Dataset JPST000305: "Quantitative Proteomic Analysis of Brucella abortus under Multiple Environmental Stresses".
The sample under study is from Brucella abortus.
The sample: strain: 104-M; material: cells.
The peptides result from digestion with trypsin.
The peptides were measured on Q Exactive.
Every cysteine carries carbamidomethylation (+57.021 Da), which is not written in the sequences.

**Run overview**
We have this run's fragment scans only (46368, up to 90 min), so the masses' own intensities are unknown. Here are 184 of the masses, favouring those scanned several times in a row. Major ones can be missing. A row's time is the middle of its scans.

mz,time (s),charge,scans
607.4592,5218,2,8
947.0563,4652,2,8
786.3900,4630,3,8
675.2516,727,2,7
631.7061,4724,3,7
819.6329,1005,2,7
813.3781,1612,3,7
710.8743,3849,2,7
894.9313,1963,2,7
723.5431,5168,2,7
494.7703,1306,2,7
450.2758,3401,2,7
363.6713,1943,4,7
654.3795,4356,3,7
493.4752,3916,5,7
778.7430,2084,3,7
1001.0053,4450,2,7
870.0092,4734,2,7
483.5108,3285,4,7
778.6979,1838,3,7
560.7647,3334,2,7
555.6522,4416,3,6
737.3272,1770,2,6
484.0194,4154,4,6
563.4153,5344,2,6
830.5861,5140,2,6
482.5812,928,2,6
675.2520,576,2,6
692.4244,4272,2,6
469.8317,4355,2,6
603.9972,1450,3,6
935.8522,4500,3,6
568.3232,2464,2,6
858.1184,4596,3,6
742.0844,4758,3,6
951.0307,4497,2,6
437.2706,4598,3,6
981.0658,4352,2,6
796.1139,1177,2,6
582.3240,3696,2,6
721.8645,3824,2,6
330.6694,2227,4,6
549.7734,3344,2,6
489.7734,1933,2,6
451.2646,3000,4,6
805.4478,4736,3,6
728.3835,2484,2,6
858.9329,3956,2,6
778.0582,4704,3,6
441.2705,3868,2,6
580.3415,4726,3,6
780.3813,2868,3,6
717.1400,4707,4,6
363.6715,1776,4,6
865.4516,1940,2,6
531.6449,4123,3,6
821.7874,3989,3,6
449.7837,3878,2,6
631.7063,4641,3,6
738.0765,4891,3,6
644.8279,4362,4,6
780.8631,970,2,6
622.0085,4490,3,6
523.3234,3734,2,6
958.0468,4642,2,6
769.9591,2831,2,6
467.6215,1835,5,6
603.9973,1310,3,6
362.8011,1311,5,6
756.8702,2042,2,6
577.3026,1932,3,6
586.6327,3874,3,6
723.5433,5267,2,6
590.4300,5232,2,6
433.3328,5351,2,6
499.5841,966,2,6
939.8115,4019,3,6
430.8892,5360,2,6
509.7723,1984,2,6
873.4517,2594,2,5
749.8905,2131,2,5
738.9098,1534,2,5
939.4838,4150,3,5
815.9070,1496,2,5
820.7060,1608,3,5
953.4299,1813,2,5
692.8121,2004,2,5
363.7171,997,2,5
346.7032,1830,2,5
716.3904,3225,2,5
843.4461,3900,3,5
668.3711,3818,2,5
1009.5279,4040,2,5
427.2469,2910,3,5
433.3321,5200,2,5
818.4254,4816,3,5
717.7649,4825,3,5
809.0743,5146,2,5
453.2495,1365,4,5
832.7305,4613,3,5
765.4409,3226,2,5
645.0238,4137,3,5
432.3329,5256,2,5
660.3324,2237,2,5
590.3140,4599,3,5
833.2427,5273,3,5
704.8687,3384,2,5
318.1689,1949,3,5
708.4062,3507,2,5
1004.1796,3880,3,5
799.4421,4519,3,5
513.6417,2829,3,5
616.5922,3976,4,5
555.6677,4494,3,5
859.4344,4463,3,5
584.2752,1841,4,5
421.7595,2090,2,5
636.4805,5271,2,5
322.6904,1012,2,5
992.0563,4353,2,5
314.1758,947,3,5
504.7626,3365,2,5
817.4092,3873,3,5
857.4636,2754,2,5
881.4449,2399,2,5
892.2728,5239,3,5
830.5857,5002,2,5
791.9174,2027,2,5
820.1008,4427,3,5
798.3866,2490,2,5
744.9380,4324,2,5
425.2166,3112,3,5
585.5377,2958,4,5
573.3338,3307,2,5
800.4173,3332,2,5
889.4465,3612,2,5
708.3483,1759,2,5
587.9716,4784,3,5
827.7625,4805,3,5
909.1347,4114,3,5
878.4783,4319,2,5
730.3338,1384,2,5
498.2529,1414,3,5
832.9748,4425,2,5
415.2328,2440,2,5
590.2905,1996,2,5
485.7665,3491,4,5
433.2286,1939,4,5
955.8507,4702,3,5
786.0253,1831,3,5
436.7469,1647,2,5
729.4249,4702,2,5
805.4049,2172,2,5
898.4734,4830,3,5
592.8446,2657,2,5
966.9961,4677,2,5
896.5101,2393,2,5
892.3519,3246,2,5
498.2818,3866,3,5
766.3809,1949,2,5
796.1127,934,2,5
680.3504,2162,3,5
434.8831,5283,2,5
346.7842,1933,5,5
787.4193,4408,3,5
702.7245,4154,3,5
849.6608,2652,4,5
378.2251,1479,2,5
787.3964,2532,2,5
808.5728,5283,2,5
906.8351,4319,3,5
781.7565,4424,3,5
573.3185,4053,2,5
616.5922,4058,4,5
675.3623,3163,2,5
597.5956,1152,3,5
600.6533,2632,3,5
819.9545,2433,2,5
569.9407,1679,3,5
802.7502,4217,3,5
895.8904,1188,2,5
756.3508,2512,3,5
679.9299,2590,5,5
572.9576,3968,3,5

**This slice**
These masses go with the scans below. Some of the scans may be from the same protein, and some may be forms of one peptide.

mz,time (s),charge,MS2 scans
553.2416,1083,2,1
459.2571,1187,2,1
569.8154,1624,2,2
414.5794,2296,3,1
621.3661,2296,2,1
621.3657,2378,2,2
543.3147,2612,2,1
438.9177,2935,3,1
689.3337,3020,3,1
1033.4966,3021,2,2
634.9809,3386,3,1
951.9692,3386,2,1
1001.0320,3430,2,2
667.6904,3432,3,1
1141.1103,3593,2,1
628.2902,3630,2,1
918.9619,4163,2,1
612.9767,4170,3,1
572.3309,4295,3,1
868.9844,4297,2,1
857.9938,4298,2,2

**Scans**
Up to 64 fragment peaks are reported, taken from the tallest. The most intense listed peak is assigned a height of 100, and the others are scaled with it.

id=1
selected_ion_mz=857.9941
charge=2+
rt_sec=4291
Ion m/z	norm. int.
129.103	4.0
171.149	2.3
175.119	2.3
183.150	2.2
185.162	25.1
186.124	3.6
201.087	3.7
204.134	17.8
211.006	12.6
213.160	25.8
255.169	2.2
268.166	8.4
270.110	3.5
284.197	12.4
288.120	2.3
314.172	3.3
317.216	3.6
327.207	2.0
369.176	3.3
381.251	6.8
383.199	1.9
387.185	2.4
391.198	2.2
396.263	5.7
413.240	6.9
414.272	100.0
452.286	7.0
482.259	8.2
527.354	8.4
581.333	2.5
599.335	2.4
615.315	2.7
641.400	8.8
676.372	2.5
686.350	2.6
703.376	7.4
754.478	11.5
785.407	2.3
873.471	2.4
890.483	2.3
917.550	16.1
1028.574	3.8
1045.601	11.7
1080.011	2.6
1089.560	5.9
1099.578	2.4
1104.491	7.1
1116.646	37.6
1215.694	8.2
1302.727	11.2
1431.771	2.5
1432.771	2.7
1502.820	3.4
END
Top hit: VLAESVAQYLNIPLGK
Conf.: 99%
Other candidates: none found
What each peak is: {"y4": 414.27, "y10": 1116.65, "b2": 213.16, "a2": 185.16, "y2": 204.13, "y8": 917.55, "b3": 284.20, "y9": 1045.60, "y7": 754.48, "y12": 1302.73, "y6": 641.40, "int PLG": 268.17, "y5": 527.35, "b5-H2O": 482.26, "y11": 1215.69, "b4": 413.24, "int IPLG": 381.25, "y4-H2O": 396.26, "y1-H2O": 129.10, "y9-NH3": 1028.57, "int AE": 201.09, "y3": 317.22, "y2-H2O": 186.12, "int AES-H2O": 270.11, "y14": 1502.82, "int LAE": 314.17, "y13+i": 1432.77, "y13": 1431.77, "b6-H2O": 581.33, "b6": 599.34, "int AESV": 387.19, "int AES": 288.12, "int YLN": 391.20}

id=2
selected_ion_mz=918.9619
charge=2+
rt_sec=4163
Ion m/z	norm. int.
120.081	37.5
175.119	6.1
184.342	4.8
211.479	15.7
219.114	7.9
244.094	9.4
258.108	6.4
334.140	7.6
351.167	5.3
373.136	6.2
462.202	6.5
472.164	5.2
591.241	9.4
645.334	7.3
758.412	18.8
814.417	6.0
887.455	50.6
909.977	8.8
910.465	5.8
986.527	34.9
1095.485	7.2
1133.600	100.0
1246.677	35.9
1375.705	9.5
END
Top hit: FADQEIFVEIQENVR
Conf.: 99%
Other candidates: none found
What each peak is: {"y9": 1133.60, "y7": 887.46, "F immonium": 120.08, "y10": 1246.68, "y8": 986.53, "y6": 758.41, "y11": 1375.71, "int DQ": 244.09, "b5": 591.24, "b2": 219.11, "b3": 334.14, "y5": 645.33, "b4": 462.20, "int QE": 258.11, "int DQE": 373.14, "y1": 175.12}

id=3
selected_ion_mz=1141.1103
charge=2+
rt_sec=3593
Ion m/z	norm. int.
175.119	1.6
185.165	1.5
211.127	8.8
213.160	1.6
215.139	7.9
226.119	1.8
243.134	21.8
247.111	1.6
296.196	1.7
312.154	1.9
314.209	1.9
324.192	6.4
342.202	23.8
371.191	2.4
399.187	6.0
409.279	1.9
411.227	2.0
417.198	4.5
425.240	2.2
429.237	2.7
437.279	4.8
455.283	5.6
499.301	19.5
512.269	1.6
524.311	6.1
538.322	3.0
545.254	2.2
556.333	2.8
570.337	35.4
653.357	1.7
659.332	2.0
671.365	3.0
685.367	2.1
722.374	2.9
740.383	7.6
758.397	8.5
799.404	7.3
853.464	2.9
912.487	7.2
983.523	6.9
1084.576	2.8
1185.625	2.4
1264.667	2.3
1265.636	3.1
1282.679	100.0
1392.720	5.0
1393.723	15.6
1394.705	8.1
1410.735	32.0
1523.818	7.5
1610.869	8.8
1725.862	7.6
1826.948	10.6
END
Top hit: ELVITDSIQPTTAINDAPNIR
Conf.: 99%
Other candidates: none found
What each peak is: {"y12": 1282.68, "y5": 570.34, "y13": 1410.74, "b3": 342.20, "b2": 243.13, "y4": 499.30, "y13-NH3": 1393.72, "y17": 1826.95, "y15": 1610.87, "b7": 758.40, "a2": 215.14, "y16": 1725.86, "b7-H2O": 740.38, "y14": 1523.82, "y7": 799.40, "y8": 912.49, "y9": 983.52, "b3-H2O": 324.19, "b4": 455.28, "y13-H2O": 1392.72, "b4-H2O": 437.28, "int ITDS": 417.20, "y12-NH3": 1265.64, "b6": 671.37, "b5-H2O": 538.32, "b8-H2O": 853.46, "y10": 1084.58, "b5": 556.33, "int VITD": 429.24, "int PTTA": 371.19, "y11": 1185.63, "y12-H2O": 1264.67, "y6": 685.37, "a3": 314.21, "int QP": 226.12, "b6-H2O": 653.36, "int LV": 213.16, "y1": 175.12, "int LV-CO": 185.17}

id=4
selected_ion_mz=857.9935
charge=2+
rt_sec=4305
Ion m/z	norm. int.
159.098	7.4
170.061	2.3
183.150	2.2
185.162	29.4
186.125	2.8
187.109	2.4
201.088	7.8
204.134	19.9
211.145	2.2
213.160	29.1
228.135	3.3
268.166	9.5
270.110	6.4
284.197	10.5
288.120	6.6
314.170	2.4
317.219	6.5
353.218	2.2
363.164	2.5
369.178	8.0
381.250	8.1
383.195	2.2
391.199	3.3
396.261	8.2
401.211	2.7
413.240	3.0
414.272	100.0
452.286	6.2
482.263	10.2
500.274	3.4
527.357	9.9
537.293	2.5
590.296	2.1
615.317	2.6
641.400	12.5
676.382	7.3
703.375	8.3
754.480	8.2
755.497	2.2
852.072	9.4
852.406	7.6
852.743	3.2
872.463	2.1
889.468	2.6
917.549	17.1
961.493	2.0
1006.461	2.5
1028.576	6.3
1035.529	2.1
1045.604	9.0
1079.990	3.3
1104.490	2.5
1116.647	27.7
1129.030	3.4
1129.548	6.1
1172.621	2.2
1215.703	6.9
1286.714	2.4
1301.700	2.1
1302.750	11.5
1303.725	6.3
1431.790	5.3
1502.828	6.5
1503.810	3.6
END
Same precursor as scan 1 and at about the same time. Recurring here: scan 1's y7, y8, y9, y10, y11, y12, y13 and y14.
Top hit: VLAESVAQYLNIPLGK
Conf.: 99%
Other candidates: none found
What each peak is: {"y4": 414.27, "a2": 185.16, "b2": 213.16, "y10": 1116.65, "y2": 204.13, "y8": 917.55, "y6": 641.40, "y12": 1302.75, "b3": 284.20, "b5-H2O": 482.26, "y5": 527.36, "int PLG": 268.17, "y9": 1045.60, "y7": 754.48, "y4-H2O": 396.26, "int IPLG": 381.25, "int AE": 201.09, "y11": 1215.70, "int AES": 288.12, "y14": 1502.83, "y3": 317.22, "int AES-H2O": 270.11, "y9-NH3": 1028.58, "y13": 1431.79, "b5": 500.27, "int YLN": 391.20, "int LN": 228.14, "b4": 413.24, "y2-H2O": 186.13, "int LAE": 314.17, "y2-NH3": 187.11, "int IP": 211.15, "int IP-CO": 183.15, "b12": 1301.70, "b9": 961.49}

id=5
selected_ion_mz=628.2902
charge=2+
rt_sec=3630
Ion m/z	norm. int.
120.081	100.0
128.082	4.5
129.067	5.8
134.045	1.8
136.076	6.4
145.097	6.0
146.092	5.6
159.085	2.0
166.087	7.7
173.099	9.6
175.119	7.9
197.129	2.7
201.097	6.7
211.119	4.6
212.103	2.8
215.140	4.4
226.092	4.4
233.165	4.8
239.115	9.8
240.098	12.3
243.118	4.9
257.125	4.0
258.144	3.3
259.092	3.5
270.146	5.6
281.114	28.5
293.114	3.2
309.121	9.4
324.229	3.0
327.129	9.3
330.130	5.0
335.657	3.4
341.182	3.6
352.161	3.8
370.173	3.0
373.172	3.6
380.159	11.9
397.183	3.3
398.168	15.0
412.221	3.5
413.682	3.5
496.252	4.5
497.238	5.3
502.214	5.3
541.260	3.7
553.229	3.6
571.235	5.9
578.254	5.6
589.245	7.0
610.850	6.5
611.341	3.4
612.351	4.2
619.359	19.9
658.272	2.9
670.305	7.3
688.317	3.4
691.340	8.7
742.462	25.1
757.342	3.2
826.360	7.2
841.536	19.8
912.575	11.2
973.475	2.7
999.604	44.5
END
Top hit: TAAEESVSSLFD
Conf.: 99%
Other candidates: none found
What each peak is: {"F immonium": 120.08, "y2": 281.11, "b7-H2O": 670.31, "b6": 589.25, "a2": 145.10, "b6-H2O": 571.24, "b5": 502.21, "int AEE": 330.13, "b4": 373.17, "b7": 688.32, "b8-H2O": 757.34, "y1": 134.05}
Probably mixed in: QQSAVIPLLMR [z=2] - y1 175.12, b2 257.13, y6 742.46, y7 841.54, y8 912.58, y9 999.60

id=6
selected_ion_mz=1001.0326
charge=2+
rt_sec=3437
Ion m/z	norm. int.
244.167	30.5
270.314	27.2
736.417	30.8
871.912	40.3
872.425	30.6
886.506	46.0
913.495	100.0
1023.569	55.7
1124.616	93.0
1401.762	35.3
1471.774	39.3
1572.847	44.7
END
Top hit: GANSVTAYITHGVLSGGAVAR
Conf.: 90%
Other candidates: none found
What each peak is: {"y12": 1124.62, "y11": 1023.57, "y10": 886.51, "y16": 1572.85, "b15": 1471.77, "y15^2": 736.42}

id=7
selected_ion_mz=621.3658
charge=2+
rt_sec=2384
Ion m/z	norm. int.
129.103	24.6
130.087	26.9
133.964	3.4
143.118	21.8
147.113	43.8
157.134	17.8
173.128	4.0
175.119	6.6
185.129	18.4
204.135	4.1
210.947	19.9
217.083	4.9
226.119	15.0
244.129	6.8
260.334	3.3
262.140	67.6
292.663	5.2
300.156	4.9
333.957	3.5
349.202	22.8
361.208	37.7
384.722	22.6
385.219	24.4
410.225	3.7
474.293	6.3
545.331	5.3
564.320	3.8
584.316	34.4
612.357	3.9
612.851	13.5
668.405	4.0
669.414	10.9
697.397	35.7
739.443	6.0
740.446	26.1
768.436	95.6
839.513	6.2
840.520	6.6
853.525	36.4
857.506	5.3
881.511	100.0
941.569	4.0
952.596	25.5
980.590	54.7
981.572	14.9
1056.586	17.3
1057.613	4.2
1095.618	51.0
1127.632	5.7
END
Top hit: RIDAQLAIVDK
Conf.: 99%
Other candidates: none found
What each peak is: {"b8": 881.51, "b7": 768.44, "y2": 262.14, "b9": 980.59, "b10": 1095.62, "y1": 147.11, "y3": 361.21, "a8": 853.53, "b6": 697.40, "b5": 584.32, "y1-NH3": 130.09, "a7": 740.45, "a9": 952.60, "y1-H2O": 129.10, "b3": 385.22, "b6^2": 349.20, "b7^2": 384.72, "int LA": 185.13, "int LA-CO": 157.13, "precursor-NH3^2": 612.85, "y2-H2O": 244.13, "y4": 474.29, "y8": 857.51, "y5": 545.33, "b5^2": 292.66, "int IDA": 300.16, "precursor-H2O^2": 612.36}

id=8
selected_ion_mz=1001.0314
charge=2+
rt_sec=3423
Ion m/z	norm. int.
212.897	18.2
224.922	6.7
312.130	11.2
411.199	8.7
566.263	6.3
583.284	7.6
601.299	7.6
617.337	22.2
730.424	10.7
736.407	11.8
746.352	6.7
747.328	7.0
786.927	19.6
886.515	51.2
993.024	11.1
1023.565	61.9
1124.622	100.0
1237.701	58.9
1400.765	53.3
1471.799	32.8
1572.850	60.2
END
Same precursor as scan 6 and at about the same time. Recurring here: scan 6's y10, y11, y12, y15^2 and y16.
Top hit: GANSVTAYITHGVLSGGAVAR
Conf.: 90%
Other candidates: none found
What each peak is: {"y12": 1124.62, "y11": 1023.57, "y16": 1572.85, "y13": 1237.70, "y14": 1400.77, "y10": 886.52, "y15": 1471.80, "y7": 617.34, "y16^2": 786.93, "y15^2": 736.41, "b4-H2O": 312.13, "y8": 730.42, "b5-H2O": 411.20, "b7-H2O": 583.28, "b7": 601.30, "b8-NH3": 747.33, "b8-H2O": 746.35}

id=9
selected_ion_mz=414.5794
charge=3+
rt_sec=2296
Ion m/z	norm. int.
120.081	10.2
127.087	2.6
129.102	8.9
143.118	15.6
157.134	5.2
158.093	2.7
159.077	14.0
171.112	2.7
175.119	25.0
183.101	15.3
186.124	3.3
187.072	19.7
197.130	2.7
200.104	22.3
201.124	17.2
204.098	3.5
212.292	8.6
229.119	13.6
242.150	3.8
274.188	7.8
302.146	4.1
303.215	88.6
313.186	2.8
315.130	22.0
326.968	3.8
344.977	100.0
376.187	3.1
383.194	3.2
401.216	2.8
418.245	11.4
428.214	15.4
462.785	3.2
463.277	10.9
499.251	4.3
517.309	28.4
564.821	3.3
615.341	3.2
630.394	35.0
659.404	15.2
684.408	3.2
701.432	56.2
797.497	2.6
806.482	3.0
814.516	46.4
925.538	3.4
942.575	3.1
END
Top hit: IDAQLAIVDKR
Conf.: 99%
Other candidates: none found
What each peak is: {"y2": 303.22, "y6": 701.43, "y7": 814.52, "y5": 630.39, "y4": 517.31, "y1": 175.12, "int AQ": 200.10, "int DAQ": 315.13, "int DA": 187.07, "a2": 201.12, "b4": 428.21, "int DA-CO": 159.08, "b2": 229.12, "y3": 418.25, "y8-NH3^2": 463.28, "int QL": 242.15, "y10^2": 564.82, "y6-NH3": 684.41, "y8-H2O^2": 462.79, "y8": 942.58, "b8-H2O": 806.48, "y3-NH3": 401.22, "int AQL": 313.19, "y1-NH3": 158.09, "y7-NH3": 797.50}

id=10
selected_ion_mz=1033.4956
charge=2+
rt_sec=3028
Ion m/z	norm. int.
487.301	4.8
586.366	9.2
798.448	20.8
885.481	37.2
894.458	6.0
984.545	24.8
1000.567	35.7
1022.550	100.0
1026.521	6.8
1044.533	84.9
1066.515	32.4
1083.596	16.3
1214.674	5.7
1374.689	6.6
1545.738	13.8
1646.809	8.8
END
Top hit: ANYATGNCMVVSPDVGGVVR
Conf.: 99%
Other candidates: none found
What each peak is: {"y9": 885.48, "y10": 984.55, "y8": 798.45, "y11": 1083.60, "y15": 1545.74, "y6": 586.37, "y16": 1646.81, "y13": 1374.69, "y12": 1214.67, "y5": 487.30}

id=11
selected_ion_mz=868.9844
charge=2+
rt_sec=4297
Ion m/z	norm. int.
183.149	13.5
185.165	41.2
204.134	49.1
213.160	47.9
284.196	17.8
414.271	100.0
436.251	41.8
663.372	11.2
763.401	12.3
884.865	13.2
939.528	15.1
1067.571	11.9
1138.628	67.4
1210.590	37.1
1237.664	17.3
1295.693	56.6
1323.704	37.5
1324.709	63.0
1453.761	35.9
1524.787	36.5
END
Top hit: not identified

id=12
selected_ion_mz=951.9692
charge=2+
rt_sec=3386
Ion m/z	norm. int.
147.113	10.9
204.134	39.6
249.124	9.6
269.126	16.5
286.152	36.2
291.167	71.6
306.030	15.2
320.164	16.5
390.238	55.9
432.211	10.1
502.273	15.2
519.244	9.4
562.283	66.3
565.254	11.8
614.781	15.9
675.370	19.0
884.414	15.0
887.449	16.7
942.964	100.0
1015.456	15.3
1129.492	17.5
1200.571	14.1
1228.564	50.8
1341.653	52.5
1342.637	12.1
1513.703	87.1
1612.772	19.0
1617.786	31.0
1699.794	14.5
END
Top hit: ERPGESEVMNVIGDVSGK
Conf.: 99%
Other candidates: none found
What each peak is: {"precursor-H2O^2": 942.96, "b14": 1513.70, "y3": 291.17, "y6": 562.28, "y4": 390.24, "b12": 1341.65, "b11": 1228.56, "y2": 204.13, "b2": 286.15, "y16": 1617.79, "y7": 675.37, "b15": 1612.77, "b10": 1129.49, "y17^2": 887.45, "b2-NH3": 269.13, "b11^2": 614.78, "b9": 1015.46, "b8": 884.41, "b16": 1699.79, "a11": 1200.57, "b10^2": 565.25, "y1": 147.11}

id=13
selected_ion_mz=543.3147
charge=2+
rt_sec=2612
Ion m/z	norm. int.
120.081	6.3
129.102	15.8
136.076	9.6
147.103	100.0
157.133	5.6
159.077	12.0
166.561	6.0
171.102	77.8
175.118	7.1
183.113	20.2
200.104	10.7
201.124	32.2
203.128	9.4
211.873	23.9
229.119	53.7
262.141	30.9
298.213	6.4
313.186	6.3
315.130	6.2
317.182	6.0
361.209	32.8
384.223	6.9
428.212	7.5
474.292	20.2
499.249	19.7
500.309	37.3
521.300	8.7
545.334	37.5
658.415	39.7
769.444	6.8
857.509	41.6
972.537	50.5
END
Compared with scan 9, this peptide measures about 156.10 Da lighter. The peaks in common include scan 9's b2 and b4. Shifted by that mass: scan 9's y3 to 262.14 (y2 here), y4 to 361.21 (y3 here), y5 to 474.29 (y4 here), y6 to 545.33 (y5 here), y7 to 658.42 (y6 here).
Top hit: IDAQLAIVDK
Conf.: 99%
Other candidates: none found
What each peak is: {"b2": 229.12, "y9": 972.54, "y8": 857.51, "y6": 658.42, "y5": 545.33, "y3": 361.21, "a2": 201.12, "y2": 262.14, "y4": 474.29, "y1-H2O": 129.10, "int AQ": 200.10, "b4": 428.21, "int AQLA": 384.22, "y7-NH3": 769.44, "int LAI": 298.21, "int AQL": 313.19, "int DAQ": 315.13}

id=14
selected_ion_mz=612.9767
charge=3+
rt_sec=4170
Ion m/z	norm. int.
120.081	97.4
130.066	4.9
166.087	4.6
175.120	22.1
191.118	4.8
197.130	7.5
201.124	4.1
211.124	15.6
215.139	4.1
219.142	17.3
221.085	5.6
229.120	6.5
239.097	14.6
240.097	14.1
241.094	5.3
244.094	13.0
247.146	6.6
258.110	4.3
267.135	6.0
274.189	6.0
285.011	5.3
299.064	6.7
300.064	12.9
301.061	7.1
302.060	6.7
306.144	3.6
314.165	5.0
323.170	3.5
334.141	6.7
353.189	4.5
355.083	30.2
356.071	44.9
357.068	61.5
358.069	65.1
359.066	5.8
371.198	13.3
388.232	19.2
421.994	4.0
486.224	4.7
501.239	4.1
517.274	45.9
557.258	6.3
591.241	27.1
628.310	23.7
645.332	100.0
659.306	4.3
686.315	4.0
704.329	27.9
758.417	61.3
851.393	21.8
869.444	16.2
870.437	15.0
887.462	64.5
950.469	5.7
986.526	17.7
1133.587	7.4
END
The same neutral mass as scan 2, at another charge and at about the same time. Recurring here: that scan's b3, b5, y1, y5, y6, y7, y8 and y9.
Top hit: FADQEIFVEIQENVR
Conf.: 99%
Other candidates: none found
What each peak is: {"y5": 645.33, "F immonium": 120.08, "y7": 887.46, "y6": 758.42, "y4": 517.27, "b6": 704.33, "b5": 591.24, "y5-NH3": 628.31, "y1": 175.12, "b7": 851.39, "y3": 388.23, "y8": 986.53, "y7-H2O": 869.44, "y7-NH3": 870.44, "int QE-H2O": 240.10, "y3-NH3": 371.20, "int DQ": 244.09, "y9": 1133.59, "b3": 334.14, "int FV": 247.15, "int VE": 229.12, "y2": 274.19, "b8": 950.47, "y5-H2O^2": 314.17, "a2": 191.12, "int DQEI": 486.22, "int QE": 258.11, "int VE-CO": 201.12, "b6-H2O": 686.32, "a3": 306.14, "y5^2": 323.17}

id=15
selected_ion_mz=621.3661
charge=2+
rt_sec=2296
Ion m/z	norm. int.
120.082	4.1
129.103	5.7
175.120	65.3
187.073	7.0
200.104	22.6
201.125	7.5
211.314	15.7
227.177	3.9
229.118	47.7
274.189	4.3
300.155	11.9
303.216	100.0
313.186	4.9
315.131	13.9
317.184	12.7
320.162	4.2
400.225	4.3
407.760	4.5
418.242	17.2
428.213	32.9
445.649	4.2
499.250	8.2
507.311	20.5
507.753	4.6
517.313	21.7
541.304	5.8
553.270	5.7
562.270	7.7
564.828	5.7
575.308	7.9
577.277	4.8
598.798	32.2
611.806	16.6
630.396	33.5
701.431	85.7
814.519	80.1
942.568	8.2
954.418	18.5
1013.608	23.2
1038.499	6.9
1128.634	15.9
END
The same neutral mass as scan 9, at another charge and at about the same time. The peaks in common include scan 9's y2, y3, y4, y5, y6, y7, y8 and y10^2.
Top hit: IDAQLAIVDKR
Conf.: 99%
Other candidates: none found
What each peak is: {"y2": 303.22, "y6": 701.43, "y7": 814.52, "y1": 175.12, "b2": 229.12, "y5": 630.40, "b4": 428.21, "y9": 1013.61, "int AQ": 200.10, "y4": 517.31, "y9^2": 507.31, "y3": 418.24, "y10": 1128.63, "int DAQ": 315.13, "b3": 300.16, "y8": 942.57, "a2": 201.13, "int DA": 187.07, "b5": 541.30, "y10^2": 564.83, "int AQL": 313.19, "y7^2": 407.76, "y3-H2O": 400.23}

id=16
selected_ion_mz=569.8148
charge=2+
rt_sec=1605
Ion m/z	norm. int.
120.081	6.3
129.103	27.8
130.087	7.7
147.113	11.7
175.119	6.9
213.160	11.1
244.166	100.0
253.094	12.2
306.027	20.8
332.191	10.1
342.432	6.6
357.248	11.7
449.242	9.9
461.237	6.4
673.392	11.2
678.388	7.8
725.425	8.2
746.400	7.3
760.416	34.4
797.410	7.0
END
Top hit: AGLHSLVEGQK
Conf.: 95%
Other candidates: none found
What each peak is: {"y7": 760.42, "y1-H2O": 129.10, "y1": 147.11, "y6": 673.39, "y3": 332.19, "y8^2": 449.24, "b7": 678.39, "y1-NH3": 130.09, "y4": 461.24}

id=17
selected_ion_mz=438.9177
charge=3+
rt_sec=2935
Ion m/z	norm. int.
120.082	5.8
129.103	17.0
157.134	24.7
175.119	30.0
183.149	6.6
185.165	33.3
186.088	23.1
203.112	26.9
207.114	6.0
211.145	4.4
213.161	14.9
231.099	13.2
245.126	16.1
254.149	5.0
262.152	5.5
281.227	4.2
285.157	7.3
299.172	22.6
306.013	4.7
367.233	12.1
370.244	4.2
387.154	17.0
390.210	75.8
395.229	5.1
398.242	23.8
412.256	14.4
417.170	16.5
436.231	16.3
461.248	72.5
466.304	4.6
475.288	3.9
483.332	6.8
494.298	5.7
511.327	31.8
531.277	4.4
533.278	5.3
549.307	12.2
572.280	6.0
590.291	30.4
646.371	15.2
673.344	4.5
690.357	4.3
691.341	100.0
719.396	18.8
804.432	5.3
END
Top hit: LVANLITEAGASR
Conf.: 99%
Other candidates: none found
What each peak is: {"y7": 691.34, "y4": 390.21, "y5": 461.25, "a2": 185.17, "b5": 511.33, "y6": 590.29, "y1": 175.12, "b4": 398.24, "int AN": 186.09, "int ANL": 299.17, "y2-NH3": 245.13, "b2": 213.16, "int ANLI": 412.26, "int TE": 231.10, "int VAN": 285.16, "a5": 483.33, "y6-H2O": 572.28, "b5-NH3": 494.30, "y2": 262.15, "y8": 804.43, "a4": 370.24}

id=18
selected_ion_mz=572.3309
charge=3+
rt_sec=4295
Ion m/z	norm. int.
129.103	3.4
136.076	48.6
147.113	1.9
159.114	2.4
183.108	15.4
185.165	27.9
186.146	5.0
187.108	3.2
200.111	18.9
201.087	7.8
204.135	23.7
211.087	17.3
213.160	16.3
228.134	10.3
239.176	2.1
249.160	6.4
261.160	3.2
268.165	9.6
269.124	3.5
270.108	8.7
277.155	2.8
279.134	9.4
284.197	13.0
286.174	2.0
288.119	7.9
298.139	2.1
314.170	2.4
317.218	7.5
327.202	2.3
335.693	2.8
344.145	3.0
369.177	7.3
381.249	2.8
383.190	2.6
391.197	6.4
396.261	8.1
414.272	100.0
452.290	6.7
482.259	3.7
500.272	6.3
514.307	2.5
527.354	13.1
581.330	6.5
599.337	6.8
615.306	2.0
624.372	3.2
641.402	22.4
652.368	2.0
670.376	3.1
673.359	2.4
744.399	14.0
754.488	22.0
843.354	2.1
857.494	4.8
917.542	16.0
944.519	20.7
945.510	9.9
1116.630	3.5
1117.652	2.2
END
The same neutral mass as scan 4, in a different charge state and at about the same time. Shared peaks include scan 4's y2, y3, y4, y5, y6, y7, y8 and y10.
Top hit: VLAESVAQYLNIPLGK
Conf.: 99%
Other candidates: none found
What each peak is: {"y4": 414.27, "Y immonium": 136.08, "a2": 185.17, "y2": 204.14, "y6": 641.40, "y7": 754.49, "b2": 213.16, "y8": 917.54, "y5": 527.35, "b3": 284.20, "int LN": 228.13, "int PLG": 268.17, "int AES-H2O": 270.11, "y4-H2O": 396.26, "int AES": 288.12, "int AE": 201.09, "y3": 317.22, "b6": 599.34, "b6-H2O": 581.33, "int YL-CO": 249.16, "int YLN": 391.20, "b5": 500.27, "b5-H2O": 482.26, "y10": 1116.63, "y1-H2O": 129.10, "y2-NH3": 187.11, "y6-NH3": 624.37, "b7": 670.38, "int IPLG": 381.25, "int YL": 277.16, "y3^2": 159.11, "int LAE": 314.17, "b7-H2O": 652.37, "y1": 147.11}

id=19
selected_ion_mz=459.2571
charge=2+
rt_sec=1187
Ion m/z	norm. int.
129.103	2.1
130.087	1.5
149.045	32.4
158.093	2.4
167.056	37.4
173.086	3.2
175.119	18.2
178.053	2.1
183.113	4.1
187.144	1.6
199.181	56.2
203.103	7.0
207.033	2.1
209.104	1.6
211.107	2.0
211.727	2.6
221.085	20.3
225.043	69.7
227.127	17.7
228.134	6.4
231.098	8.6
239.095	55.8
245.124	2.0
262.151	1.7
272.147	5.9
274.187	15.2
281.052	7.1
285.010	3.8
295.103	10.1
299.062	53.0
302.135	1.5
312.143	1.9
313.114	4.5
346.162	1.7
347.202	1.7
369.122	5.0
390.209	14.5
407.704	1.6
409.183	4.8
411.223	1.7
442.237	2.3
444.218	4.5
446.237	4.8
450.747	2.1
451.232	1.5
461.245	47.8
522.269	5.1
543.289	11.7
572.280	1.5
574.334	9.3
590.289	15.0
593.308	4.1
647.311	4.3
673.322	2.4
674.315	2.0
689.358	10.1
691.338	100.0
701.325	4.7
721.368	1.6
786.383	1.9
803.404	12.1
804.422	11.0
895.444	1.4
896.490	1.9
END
Compared with scan 17, this peptide measures about 397.23 Da lighter. The peaks in common include that scan's y1, y2, y4, y5, y6, y7 and y8.
Top hit: LITEAGASR
Conf.: 99%
Other candidates: none found
What each peak is: {"y7": 691.34, "a2": 199.18, "y5": 461.25, "y1": 175.12, "y6": 590.29, "y4": 390.21, "y8": 804.42, "y5-NH3": 444.22, "y1-NH3": 158.09, "y7-H2O": 673.32, "precursor-NH3^2": 450.75, "y7-NH3": 674.32, "y2-NH3": 245.12, "y2": 262.15, "int TEA": 302.14, "y6-H2O": 572.28}

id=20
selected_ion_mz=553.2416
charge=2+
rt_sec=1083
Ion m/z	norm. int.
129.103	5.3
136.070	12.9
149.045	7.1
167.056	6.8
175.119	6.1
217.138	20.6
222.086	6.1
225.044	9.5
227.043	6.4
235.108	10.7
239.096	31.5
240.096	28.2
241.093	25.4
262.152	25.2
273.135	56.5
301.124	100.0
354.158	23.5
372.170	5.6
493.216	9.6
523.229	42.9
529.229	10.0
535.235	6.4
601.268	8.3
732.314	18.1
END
Top hit: unidentified

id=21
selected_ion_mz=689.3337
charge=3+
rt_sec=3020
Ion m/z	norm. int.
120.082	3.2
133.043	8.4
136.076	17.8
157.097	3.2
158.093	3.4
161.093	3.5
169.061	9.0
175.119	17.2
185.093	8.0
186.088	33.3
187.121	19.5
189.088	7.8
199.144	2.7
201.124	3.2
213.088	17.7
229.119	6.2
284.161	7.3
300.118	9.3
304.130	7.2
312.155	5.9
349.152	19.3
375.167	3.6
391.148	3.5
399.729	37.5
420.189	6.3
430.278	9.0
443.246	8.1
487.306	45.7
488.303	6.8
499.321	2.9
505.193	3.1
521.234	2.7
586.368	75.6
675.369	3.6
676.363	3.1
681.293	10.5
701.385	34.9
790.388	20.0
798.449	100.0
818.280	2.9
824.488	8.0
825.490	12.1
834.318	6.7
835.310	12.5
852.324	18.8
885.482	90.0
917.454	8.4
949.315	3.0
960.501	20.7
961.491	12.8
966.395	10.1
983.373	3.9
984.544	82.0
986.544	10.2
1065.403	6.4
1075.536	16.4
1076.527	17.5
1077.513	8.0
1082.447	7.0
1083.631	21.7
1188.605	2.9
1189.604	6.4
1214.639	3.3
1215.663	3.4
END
Same neutral mass as scan 10, in a different charge state and at about the same time. Recurring here: scan 10's y5, y6, y8, y9 and y10.
Top hit: ANYATGNCMVVSPDVGGVVR
Conf.: 99%
Other candidates: none found
What each peak is: {"y8": 798.45, "y9": 885.48, "y10": 984.54, "y6": 586.37, "y5": 487.31, "y8^2": 399.73, "b2": 186.09, "y11": 1083.63, "b3": 349.15, "b8": 852.32, "Y immonium": 136.08, "int PD": 213.09, "y1": 175.12, "b8-NH3": 835.31, "int SPD": 300.12, "b2-NH3": 169.06, "y4": 430.28, "C(cam) immonium": 133.04, "y9^2": 443.25, "int SP": 185.09, "int VSP": 284.16, "b10": 1082.45, "b8-H2O": 834.32, "b10-NH3": 1065.40, "b4": 420.19, "int PDV": 312.16, "b9": 983.37, "int CMV": 391.15, "a2": 158.09, "int VG": 157.10, "int NCMV": 505.19, "int VV": 199.14, "b5": 521.23}

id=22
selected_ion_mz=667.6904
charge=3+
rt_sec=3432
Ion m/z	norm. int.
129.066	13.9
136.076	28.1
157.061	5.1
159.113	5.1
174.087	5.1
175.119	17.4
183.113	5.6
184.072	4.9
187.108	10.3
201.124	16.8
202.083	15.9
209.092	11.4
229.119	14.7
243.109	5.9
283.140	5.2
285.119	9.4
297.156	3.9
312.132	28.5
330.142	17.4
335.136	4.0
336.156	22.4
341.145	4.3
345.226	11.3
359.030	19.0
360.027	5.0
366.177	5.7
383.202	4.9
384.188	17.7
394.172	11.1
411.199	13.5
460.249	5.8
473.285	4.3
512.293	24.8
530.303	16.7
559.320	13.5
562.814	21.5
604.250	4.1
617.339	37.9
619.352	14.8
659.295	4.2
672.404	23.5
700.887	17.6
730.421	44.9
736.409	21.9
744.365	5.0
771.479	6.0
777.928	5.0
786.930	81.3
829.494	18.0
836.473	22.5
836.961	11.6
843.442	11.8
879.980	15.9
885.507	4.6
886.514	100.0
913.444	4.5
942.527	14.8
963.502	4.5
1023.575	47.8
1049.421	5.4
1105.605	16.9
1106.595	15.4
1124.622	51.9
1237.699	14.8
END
Same neutral mass as scan 8, at another charge and at about the same time. Shared peaks include scan 8's y7, y8, y10, y11, y12, y13, y15^2 and y16^2.
Top hit: GANSVTAYITHGVLSGGAVAR
Conf.: 99%
Other candidates: none found
What each peak is: {"y10": 886.51, "y16^2": 786.93, "y12": 1124.62, "y11": 1023.58, "y8": 730.42, "y7": 617.34, "b4-H2O": 312.13, "Y immonium": 136.08, "y11^2": 512.29, "y17^2": 836.47, "int TAY": 336.16, "y15^2": 736.41, "y12^2": 562.81, "y9": 829.49, "y14^2": 700.89, "y1": 175.12, "b4": 330.14, "int VT": 201.12, "y6": 530.30, "y18^2": 879.98, "int NS": 202.08, "y13^2": 619.35, "y13": 1237.70, "b2": 129.07, "b5-H2O": 411.20, "y3": 345.23, "int SV": 187.11, "b3": 243.11, "int VT-H2O": 183.11, "int NS-CO": 174.09, "int SV-CO": 159.11, "y16-H2O^2": 777.93, "int NS-H2O": 184.07, "y5": 473.29}

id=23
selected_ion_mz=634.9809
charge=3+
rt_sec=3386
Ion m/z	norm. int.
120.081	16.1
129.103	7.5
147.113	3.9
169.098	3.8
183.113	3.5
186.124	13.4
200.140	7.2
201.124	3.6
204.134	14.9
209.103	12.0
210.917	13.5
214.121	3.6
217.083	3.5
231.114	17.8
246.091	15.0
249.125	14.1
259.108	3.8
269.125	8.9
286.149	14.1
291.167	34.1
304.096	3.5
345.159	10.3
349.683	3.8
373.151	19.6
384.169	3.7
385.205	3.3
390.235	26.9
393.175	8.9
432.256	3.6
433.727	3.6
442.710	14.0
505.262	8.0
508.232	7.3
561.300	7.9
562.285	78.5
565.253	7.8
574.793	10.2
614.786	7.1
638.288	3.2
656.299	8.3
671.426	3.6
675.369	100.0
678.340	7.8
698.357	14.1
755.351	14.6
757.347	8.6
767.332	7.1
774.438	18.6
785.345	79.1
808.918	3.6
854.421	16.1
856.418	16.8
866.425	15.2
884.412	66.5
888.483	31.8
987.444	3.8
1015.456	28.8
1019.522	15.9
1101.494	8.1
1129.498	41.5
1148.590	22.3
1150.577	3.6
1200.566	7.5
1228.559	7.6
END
The same neutral mass as scan 12, at another charge and at about the same time. Shared peaks include that scan's b11, b11^2, y1, y2, y3, y4, y6 and y7.
Top hit: ERPGESEVMNVIGDVSGK
Conf.: 99%
Other candidates: none found
What each peak is: {"y7": 675.37, "b7": 785.35, "y6": 562.29, "b8": 884.41, "b10": 1129.50, "y3": 291.17, "y9": 888.48, "b9": 1015.46, "y4": 390.24, "y8": 774.44, "a8": 856.42, "y10": 1019.52, "int MN": 246.09, "y2": 204.13, "b2": 286.15, "b8^2": 442.71, "y2-H2O": 186.12, "int VMN": 345.16, "b7^2": 393.18, "b2-NH3": 269.13, "b14^2": 757.35, "b6": 656.30, "a10": 1101.49, "y5": 505.26, "b10^2": 565.25, "b11": 1228.56, "y1-H2O": 129.10, "a11": 1200.57, "b9^2": 508.23, "b7-H2O": 767.33, "b11^2": 614.79, "y1": 147.11, "b7-H2O^2": 384.17, "int NV": 214.12, "int ES": 217.08, "b6-H2O": 638.29}

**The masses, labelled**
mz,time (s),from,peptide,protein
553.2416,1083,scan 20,no label,-
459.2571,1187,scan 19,LITEAGASR,prsA
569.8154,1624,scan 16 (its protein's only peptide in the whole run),AGLHSLVEGQK,Cold-shock family protein (Q57EU3) (rests on one peptide)
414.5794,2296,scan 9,IDAQLAIVDKR,prsA
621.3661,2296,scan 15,IDAQLAIVDKR,prsA
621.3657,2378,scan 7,RIDAQLAIVDK,prsA
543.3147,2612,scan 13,IDAQLAIVDK,prsA
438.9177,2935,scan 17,LVANLITEAGASR,prsA
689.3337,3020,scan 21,ANYATGNCMVVSPDVGGVVR,prsA
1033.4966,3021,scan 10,ANYATGNCMVVSPDVGGVVR,prsA
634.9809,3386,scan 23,ERPGESEVMNVIGDVSGK,prsA
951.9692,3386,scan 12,ERPGESEVMNVIGDVSGK,prsA
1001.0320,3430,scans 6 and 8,GANSVTAYITHGVLSGGAVAR,prsA
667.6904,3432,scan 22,GANSVTAYITHGVLSGGAVAR,prsA
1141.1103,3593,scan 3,ELVITDSIQPTTAINDAPNIR,prsA
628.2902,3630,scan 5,TAAEESVSSLFD,prsA
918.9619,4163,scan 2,FADQEIFVEIQENVR,prsA
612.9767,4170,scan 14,FADQEIFVEIQENVR,prsA
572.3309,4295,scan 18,VLAESVAQYLNIPLGK,prsA
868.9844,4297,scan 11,no label,-
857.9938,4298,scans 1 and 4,VLAESVAQYLNIPLGK,prsA

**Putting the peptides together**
- Scans 1, 2, 3, 4, 5, 6, 7, 8, 9, 10, 12, 13, 14, 15, 17, 18, 19, 21, 22 and 23: 12 peptides of Ribose-phosphate pyrophosphokinase (prsA, Q57BY4). These scans cover residues 11-26, 32-46, 108-120, 154-173, 180-191, 193-210, 236-256, 264-284 and 299-310 of its 310 residues.